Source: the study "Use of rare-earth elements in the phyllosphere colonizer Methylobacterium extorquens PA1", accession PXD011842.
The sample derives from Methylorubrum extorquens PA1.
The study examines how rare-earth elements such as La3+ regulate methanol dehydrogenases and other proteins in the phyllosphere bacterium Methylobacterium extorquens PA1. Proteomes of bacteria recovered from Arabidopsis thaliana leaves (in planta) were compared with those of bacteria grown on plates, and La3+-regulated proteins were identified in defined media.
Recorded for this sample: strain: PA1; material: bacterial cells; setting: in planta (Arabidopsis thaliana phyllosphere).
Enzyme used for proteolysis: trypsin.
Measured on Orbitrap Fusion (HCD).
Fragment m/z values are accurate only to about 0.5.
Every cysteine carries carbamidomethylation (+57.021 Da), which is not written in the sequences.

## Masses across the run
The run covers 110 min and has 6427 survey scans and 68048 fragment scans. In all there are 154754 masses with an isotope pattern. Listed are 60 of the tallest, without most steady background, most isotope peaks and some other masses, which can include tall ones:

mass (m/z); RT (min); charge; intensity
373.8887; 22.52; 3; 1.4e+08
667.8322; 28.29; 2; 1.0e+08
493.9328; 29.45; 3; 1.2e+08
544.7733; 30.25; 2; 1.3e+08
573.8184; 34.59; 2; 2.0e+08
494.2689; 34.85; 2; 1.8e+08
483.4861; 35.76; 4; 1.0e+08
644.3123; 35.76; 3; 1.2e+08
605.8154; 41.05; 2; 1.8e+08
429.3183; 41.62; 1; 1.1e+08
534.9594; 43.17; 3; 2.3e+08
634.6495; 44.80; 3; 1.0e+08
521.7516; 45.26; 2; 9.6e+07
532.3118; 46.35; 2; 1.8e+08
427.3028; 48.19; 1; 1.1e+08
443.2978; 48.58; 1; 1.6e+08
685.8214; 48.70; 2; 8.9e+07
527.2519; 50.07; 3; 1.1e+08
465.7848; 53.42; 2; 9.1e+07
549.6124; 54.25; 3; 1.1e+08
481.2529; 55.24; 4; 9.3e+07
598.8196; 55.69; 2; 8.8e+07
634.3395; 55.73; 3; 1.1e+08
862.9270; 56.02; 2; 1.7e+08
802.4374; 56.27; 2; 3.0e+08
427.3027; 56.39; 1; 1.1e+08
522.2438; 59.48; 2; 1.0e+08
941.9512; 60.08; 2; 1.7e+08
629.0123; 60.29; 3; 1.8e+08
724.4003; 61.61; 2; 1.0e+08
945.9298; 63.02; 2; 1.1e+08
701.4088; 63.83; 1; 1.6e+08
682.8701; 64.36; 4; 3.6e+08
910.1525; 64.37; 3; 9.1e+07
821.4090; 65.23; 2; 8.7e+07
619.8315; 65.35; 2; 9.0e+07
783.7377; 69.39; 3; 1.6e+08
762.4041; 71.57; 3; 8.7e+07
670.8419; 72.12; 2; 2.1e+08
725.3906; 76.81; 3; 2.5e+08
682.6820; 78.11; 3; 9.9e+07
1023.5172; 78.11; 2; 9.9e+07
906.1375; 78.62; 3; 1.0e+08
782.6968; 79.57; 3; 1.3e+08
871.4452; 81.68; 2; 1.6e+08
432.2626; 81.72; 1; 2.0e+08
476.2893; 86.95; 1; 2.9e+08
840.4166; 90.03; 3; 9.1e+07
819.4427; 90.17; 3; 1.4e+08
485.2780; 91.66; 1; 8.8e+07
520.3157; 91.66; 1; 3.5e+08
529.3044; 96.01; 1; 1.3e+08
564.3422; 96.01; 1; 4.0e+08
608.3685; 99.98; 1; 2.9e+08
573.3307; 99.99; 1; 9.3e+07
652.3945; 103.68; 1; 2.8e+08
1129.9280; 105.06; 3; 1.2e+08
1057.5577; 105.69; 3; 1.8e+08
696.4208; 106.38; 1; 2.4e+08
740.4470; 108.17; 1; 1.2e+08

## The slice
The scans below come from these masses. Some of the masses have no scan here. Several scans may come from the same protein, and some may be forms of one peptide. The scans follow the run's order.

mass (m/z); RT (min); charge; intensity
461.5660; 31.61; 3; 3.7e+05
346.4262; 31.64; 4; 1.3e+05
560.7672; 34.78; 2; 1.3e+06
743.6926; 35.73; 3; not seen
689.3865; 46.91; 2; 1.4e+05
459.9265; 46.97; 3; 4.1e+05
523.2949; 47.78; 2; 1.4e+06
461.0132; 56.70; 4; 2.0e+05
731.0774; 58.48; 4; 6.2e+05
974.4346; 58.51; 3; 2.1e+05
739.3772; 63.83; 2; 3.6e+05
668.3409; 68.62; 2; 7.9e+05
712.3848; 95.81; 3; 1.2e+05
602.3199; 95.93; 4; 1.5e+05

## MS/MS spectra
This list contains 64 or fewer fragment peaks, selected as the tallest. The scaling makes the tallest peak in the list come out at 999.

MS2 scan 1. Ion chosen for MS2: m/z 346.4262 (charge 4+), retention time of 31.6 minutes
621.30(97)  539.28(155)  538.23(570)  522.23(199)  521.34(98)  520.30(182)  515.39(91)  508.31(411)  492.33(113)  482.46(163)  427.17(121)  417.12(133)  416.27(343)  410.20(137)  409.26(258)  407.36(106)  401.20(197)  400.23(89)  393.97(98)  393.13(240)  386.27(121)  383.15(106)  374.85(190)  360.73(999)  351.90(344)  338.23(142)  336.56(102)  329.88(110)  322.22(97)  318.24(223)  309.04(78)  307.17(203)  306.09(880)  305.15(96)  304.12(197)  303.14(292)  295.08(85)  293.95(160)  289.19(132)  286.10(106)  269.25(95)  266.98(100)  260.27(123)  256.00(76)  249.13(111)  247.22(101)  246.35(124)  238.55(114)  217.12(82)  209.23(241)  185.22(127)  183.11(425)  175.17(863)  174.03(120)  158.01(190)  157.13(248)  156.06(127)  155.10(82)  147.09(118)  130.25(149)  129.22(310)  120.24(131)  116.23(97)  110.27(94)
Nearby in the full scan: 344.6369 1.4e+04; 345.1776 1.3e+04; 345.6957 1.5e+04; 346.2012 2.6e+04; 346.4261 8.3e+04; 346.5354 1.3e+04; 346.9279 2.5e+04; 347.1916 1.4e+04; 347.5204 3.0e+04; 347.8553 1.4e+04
Assignments: y2 306.09 | y1 175.17 | b4 538.23 | b7-H2O++ 416.27 | y5++ or b5++ 318.24 | b3 401.20 | b6++ or y6++ 374.85 | immonium H 110.27 | a2 217.12
Sequence: EDRHPITDIMR
Reliability: 0.99

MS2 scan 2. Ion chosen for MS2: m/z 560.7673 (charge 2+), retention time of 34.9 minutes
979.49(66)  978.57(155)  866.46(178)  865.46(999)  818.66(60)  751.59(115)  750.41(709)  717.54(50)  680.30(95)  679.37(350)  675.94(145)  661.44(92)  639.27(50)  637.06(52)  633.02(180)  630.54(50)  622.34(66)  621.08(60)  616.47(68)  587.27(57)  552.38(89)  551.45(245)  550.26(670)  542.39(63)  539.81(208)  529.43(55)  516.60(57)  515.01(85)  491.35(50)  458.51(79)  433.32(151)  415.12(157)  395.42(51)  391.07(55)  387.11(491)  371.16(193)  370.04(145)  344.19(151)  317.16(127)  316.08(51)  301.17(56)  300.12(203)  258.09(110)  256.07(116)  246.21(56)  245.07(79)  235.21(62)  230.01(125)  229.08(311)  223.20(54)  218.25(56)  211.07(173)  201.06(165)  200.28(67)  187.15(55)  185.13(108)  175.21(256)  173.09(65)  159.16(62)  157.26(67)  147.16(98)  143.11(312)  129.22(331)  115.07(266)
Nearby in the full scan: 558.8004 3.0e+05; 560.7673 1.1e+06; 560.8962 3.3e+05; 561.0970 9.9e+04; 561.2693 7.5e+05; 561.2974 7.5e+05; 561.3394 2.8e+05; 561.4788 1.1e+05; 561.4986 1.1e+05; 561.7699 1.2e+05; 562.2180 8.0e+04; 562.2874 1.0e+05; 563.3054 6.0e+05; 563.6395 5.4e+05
Assignments: y7 865.46 | y6 750.41 | y4 550.26 | y3 387.11 | y5 679.37 | b2 143.11 | a2 115.07 | y1 175.21 | y4 13C 551.45 | b4 371.16 | y7 13C 866.46 | y8 978.57 | y7++ 433.32 | y6 13C 751.59 | y5 13C 680.30 | y5-H2O 661.44 | y1-H2O 157.26 | y8 13C 979.49
Sequence: AALDAEYPDR
Reliability: 0.99

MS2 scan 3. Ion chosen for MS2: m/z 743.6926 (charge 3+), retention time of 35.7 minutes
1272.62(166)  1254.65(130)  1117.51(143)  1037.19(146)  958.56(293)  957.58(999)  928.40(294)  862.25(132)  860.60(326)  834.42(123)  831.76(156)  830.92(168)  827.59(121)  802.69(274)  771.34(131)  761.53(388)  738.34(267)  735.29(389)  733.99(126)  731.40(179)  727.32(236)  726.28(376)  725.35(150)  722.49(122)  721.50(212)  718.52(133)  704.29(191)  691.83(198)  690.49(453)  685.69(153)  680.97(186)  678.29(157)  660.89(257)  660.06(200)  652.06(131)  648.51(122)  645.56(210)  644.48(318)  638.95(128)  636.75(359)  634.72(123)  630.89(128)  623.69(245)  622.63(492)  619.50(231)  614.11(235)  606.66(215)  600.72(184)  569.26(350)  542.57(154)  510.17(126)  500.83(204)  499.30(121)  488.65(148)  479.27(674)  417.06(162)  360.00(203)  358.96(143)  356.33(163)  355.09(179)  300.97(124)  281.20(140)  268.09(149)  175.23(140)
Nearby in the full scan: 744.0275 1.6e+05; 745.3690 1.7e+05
Assignments: y9 957.58 | y9++ 479.27 | y6 690.49 | b15++ 735.29 | y7 761.53 | b13++ 636.75 | b6 569.26 | y8 860.60 | y18++ 928.40 | y9 13C 958.56 | y15++ 802.69 | y16++ 830.92 | b13 1272.62 | b14++ 685.69 | y1 175.23 | b13-H2O 1254.65
Sequence: LGGFGHGTTYSGHPVACAVANR
Reliability: 0.99

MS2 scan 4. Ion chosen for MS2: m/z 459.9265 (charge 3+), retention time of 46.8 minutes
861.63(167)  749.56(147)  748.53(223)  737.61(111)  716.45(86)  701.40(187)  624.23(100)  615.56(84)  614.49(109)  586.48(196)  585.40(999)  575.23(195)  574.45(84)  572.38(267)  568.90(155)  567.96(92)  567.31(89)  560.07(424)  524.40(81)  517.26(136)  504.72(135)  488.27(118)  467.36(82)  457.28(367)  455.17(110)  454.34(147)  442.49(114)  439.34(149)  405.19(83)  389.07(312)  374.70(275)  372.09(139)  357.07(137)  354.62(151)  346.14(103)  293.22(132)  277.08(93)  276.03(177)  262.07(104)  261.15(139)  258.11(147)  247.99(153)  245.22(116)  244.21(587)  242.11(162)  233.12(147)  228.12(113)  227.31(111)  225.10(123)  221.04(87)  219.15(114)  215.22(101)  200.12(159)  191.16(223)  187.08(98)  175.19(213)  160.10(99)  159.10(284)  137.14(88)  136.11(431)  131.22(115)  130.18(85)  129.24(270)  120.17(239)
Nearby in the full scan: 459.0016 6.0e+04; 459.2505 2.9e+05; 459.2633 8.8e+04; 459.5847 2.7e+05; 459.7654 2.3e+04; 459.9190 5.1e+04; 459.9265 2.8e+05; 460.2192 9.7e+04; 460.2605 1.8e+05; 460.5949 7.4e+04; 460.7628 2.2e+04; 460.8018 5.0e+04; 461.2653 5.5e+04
Assignments: y5 585.40 | immonium Y 136.11 | b2 or y1-H2O 129.24 | immonium F 120.17 | y6 748.53 | y5 13C 586.48 | y7 861.63 | y9++ 568.90 | p-H2O+++ 454.34 | y4 488.27
Sequence: GAIQFLYPANRK
Reliability: 0.99

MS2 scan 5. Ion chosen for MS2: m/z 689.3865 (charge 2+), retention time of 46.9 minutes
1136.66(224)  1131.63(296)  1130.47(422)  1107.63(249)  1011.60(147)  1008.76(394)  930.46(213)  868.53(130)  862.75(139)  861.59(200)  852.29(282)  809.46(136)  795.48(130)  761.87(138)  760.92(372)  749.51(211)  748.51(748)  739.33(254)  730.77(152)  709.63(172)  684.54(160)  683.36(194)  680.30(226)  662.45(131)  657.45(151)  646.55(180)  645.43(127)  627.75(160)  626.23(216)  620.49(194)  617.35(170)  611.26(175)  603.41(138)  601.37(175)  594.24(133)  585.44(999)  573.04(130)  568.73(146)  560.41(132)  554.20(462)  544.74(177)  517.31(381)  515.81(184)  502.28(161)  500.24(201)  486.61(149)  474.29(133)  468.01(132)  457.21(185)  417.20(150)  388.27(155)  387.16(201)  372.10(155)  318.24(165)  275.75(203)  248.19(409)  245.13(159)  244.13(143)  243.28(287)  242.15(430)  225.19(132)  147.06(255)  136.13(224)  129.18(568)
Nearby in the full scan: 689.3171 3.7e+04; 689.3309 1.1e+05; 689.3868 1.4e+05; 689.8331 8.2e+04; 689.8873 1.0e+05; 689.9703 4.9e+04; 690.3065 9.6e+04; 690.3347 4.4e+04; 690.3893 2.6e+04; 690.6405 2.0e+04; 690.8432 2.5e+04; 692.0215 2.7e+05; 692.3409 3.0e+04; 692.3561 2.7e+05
Same neutral mass as scan 4, in a different charge state and at about the same time. The peaks in common include scan 4's y5, y6 and y7.
Assignments: y5 585.44 | y6 748.51 | b2 or y1-H2O 129.18 | b3 242.15 | y8 1008.76 | b5 517.31 | y1 147.06 | p-H2O++ 680.30 | y9 1136.66 | immonium Y 136.13 | y6 13C 749.51 | b5-NH3 500.24 | y7 861.59 | y3 417.20 | y7 13C 862.75
Sequence: GAIQFLYPANRK
Reliability: 0.99

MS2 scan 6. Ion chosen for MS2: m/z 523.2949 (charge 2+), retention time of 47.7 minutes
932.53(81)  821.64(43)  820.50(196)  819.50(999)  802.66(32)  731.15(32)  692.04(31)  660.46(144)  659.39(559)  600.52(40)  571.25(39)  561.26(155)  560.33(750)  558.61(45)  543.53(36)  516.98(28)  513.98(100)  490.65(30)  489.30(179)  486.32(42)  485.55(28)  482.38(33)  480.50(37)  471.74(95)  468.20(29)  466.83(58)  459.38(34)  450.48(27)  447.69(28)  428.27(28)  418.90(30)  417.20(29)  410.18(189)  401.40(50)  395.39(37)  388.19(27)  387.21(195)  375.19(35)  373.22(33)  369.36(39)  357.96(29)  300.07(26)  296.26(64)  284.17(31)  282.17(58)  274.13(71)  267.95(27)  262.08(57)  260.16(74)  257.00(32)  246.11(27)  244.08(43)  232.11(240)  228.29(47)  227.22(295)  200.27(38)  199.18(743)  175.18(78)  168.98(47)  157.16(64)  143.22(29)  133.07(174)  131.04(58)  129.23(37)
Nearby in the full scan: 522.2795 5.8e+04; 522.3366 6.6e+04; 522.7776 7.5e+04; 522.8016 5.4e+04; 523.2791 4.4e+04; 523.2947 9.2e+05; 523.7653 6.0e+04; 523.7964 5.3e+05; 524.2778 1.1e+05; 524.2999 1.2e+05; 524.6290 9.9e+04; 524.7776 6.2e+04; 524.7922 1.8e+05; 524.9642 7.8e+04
Assignments: y7 819.50 | y5 560.33 | a2 199.18 | y6 659.39 | b2 227.22 | y7 13C 820.50 | b3 387.21 | y7++ 410.18 | y4 489.30 | y5 13C 561.26 | y6 13C 660.46 | y8 932.53 | y1 175.18 | y1-H2O 157.16 | y2 262.08 | b4 486.32 | y3 375.19 | b4-H2O 468.20 | b3 13C 388.19
Sequence: ILCVANLSR
Reliability: 0.99

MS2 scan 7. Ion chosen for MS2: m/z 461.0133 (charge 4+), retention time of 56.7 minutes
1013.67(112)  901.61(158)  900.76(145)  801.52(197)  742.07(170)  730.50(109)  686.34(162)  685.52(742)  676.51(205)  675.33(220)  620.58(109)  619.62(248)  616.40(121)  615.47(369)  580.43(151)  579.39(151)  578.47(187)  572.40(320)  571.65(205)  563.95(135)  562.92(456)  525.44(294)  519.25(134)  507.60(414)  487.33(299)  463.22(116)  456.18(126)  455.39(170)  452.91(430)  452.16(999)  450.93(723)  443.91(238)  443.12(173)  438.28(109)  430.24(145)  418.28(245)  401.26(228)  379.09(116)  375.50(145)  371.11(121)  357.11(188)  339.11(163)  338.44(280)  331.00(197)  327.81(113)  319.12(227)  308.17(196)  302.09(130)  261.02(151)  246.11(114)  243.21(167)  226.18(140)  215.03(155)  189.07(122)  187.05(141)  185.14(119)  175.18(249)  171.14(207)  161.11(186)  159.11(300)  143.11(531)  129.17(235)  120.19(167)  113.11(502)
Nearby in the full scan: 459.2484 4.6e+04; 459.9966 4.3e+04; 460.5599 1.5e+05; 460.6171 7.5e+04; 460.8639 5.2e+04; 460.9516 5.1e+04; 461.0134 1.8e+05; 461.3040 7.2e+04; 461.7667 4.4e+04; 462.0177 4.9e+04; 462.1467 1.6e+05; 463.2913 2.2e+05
Assignments: y13++ 685.52 | y8++ 450.93 | y9++ 507.60 | y5 615.47 | y4 487.33 | y1 175.18 | b2-H2O 171.14 | y7 801.52 | a2 161.11 | y14++ 742.07 | y8 900.76 | b2 189.07 | y5 13C 616.40 | b3 246.11 | y9 1013.67 | y6 730.50
Sequence: GMGLIGGIEIVADKPSKR
Reliability: 0.99

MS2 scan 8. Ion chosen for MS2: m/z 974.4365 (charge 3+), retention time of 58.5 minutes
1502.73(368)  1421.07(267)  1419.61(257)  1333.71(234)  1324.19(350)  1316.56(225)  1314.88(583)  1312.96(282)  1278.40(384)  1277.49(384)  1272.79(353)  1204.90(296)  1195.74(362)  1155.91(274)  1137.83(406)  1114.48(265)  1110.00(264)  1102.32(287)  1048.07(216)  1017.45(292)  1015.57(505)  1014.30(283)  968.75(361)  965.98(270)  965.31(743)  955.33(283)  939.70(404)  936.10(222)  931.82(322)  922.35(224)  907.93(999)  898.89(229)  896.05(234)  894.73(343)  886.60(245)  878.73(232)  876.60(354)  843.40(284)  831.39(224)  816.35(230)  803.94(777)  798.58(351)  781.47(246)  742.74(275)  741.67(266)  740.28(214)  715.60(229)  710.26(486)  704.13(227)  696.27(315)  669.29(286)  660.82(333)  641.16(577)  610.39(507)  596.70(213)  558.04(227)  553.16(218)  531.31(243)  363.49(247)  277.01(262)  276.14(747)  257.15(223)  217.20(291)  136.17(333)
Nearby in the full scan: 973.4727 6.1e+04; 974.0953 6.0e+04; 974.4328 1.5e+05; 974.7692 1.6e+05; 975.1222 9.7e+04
Assignments: y23+++ 907.93 | y2 276.14 | y5 641.16 | b7 610.39 | b13++ 710.26 | y21++ 1277.49 | y12 1502.73 | p-H2O+++ 968.75 | b12++ 660.82 | immonium Y 136.17 | y24+++ 931.82 | y19++ 1204.90 | b17++ 955.33 | y16++ 1014.30 | y22++ 1312.96 | y9 1114.48 | b13 1419.61 | y9++ 558.04 | y11 1316.56
Sequence: EAPAGSPERDFYVWSDTDEKYSDTR
Reliability: 0.99

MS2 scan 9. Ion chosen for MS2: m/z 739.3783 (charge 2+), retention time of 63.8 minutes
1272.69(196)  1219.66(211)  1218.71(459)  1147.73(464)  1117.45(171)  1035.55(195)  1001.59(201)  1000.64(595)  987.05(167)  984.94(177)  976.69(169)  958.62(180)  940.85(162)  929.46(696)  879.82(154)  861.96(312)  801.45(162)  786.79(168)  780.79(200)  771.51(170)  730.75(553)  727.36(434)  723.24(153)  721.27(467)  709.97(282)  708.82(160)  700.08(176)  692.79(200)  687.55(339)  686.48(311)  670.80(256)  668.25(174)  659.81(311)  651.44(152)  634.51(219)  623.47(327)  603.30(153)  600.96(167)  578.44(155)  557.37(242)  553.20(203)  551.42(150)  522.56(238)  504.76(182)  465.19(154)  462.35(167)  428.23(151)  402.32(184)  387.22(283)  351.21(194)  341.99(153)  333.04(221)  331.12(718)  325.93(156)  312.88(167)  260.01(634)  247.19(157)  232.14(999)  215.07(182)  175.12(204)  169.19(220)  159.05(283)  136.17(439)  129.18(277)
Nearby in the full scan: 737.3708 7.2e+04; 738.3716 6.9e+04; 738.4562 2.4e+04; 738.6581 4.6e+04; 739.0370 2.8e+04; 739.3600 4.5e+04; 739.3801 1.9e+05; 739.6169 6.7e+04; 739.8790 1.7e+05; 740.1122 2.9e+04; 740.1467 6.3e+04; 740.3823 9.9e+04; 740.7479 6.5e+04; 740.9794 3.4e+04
Assignments: a2 232.14 | b3 331.12 | y8 929.46 | b2 260.01 | y9 1000.64 | p-H2O++ 730.75 | y10 1147.73 | y11 1218.71 | y6 686.48 | y12++ 659.81 | y3 387.22 | y5 557.37 | y11 13C 1219.66 | y1 175.12 | y9 13C 1001.59 | y7 801.45 | y8++ 465.19
Sequence: CVAFAQDEGLIVR
Reliability: 0.99

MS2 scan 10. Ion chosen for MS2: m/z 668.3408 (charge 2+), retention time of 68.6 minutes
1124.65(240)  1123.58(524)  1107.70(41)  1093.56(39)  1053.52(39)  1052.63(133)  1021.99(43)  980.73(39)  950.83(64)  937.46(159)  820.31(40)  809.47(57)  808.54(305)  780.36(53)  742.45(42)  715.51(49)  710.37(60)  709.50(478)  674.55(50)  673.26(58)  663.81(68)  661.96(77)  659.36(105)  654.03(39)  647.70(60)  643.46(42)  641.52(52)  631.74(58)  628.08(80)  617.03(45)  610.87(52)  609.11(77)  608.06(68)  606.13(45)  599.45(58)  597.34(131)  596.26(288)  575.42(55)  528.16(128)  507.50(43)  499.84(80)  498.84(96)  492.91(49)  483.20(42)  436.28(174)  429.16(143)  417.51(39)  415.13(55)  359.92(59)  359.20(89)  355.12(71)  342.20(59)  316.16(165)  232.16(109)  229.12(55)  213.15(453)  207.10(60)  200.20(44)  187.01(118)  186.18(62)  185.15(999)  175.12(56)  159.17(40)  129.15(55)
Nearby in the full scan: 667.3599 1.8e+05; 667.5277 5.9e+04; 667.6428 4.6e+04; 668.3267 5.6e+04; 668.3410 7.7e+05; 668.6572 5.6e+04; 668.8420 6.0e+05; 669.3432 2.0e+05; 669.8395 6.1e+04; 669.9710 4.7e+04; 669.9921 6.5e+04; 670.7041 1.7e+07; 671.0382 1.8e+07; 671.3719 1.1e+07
Assignments: a2 185.15 | y10 1123.58 | y6 709.50 | b2 213.15 | y7 808.54 | y5 596.26 | y10 13C 1124.65 | y4 436.28 | y8 937.46 | y9 1052.63 | y5 13C 597.34 | b5 528.16 | y2 232.16 | p-H2O++ 659.36 | y6 13C 710.37 | y7 13C 809.47 | y1 175.12 | y9 13C 1053.52
Sequence: LVADEVICGFGR
Reliability: 0.99

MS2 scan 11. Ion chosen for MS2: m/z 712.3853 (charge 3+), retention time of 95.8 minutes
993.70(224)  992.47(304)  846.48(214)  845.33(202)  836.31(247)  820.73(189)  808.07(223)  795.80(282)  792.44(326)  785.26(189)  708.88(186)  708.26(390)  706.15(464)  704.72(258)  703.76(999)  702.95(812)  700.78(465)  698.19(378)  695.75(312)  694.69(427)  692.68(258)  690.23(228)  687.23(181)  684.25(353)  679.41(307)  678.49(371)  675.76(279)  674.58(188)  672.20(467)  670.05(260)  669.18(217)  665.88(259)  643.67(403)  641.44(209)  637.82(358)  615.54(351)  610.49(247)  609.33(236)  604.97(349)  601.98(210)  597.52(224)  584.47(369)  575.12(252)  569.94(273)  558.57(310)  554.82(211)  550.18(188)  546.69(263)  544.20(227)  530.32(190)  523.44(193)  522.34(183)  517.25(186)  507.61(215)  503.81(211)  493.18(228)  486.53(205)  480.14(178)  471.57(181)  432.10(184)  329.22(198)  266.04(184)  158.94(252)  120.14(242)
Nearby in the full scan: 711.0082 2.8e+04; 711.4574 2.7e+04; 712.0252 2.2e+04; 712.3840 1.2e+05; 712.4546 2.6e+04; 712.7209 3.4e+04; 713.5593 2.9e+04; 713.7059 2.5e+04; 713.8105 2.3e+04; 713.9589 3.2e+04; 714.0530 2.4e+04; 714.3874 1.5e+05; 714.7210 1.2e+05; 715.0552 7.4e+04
Assignments: b14++ 672.20 | y6 792.44 | y8 992.47 | y11++ 610.49 | y4-H2O 530.32
Sequence: ALTSGYLPLGGISIDEPLYR
Reliability: 0.60

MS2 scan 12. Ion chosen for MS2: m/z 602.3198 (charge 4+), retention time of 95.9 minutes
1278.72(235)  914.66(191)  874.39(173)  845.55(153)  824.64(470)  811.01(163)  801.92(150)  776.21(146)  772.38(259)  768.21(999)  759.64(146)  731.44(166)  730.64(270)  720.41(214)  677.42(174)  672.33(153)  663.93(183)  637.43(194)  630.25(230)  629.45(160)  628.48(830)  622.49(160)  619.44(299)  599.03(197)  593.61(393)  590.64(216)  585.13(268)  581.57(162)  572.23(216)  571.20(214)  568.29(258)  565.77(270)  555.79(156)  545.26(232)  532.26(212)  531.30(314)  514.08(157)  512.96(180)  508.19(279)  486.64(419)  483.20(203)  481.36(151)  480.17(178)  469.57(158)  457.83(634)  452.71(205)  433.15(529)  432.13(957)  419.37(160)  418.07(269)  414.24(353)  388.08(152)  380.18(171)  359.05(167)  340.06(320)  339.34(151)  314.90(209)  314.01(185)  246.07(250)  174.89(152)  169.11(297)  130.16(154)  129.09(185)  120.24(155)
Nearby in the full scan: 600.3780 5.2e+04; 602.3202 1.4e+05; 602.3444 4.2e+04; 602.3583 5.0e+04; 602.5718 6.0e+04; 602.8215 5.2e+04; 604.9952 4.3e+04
Assignments: b14++ 768.21 | y4 432.13 | y6 628.48 | b15++ 824.64 | b16+++ 593.61 | b3 340.06 | y5 531.30 | b5 508.19 | y14++ 772.38 | b12-H2O++ 630.25 | y6++ 314.90 | y1-H2O 129.09 | a5 480.17 | y7++ 380.18 | y6 13C 629.45 | b13+++ 469.57 | y12++ 672.33
Sequence: SHDPAIELAETLKELMPVPTSK
Reliability: 0.99

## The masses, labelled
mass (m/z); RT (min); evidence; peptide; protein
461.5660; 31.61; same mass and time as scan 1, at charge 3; EDRHPITDIMR; treS
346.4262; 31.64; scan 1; EDRHPITDIMR; treS
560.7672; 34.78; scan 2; AALDAEYPDR; treS
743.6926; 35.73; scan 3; LGGFGHGTTYSGHPVACAVANR; Aminotransferase class III-fold pyridoxal phosphate-dependent enzyme (A0AAX3W9N1)
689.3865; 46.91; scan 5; GAIQFLYPANRK; treS
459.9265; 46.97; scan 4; GAIQFLYPANRK; treS
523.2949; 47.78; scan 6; ILCVANLSR; treS
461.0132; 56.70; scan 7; GMGLIGGIEIVADKPSKR; Aminotransferase class III-fold pyridoxal phosphate-dependent enzyme (A0AAX3W9N1)
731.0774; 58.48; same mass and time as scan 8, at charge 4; EAPAGSPERDFYVWSDTDEKYSDTR; treS
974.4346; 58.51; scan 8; EAPAGSPERDFYVWSDTDEKYSDTR; treS
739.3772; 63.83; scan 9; CVAFAQDEGLIVR; Aminotransferase class III-fold pyridoxal phosphate-dependent enzyme (A0AAX3W9N1)
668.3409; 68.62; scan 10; LVADEVICGFGR; Aminotransferase class III-fold pyridoxal phosphate-dependent enzyme (A0AAX3W9N1)
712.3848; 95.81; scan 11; ALTSGYLPLGGISIDEPLYR (uncertain); Aminotransferase class III-fold pyridoxal phosphate-dependent enzyme (A0AAX3W9N1), if the peptide is right
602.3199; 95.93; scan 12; SHDPAIELAETLKELMPVPTSK; Aminotransferase class III-fold pyridoxal phosphate-dependent enzyme (A0AAX3W9N1)

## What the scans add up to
- Scans 1, 2, 4, 5, 6 and 8: 5 peptides of Maltokinase (treS, A0A1S1P8L9, Methylorubrum extorquens). These scans cover residues 120-144, 233-242, 284-294, 464-475 and 488-496 of its 1088 residues.
- Scans 3, 7, 9, 10 and 12: 5 peptides of Aminotransferase class III-fold pyridoxal phosphate-dependent enzyme (KEC54_16230, A0AAX3W9N1, Methylorubrum extorquens). These scans cover residues 87-108, 252-263, 313-334, 373-390 and 402-414 of its 463 residues. Scan 11 may belong here too.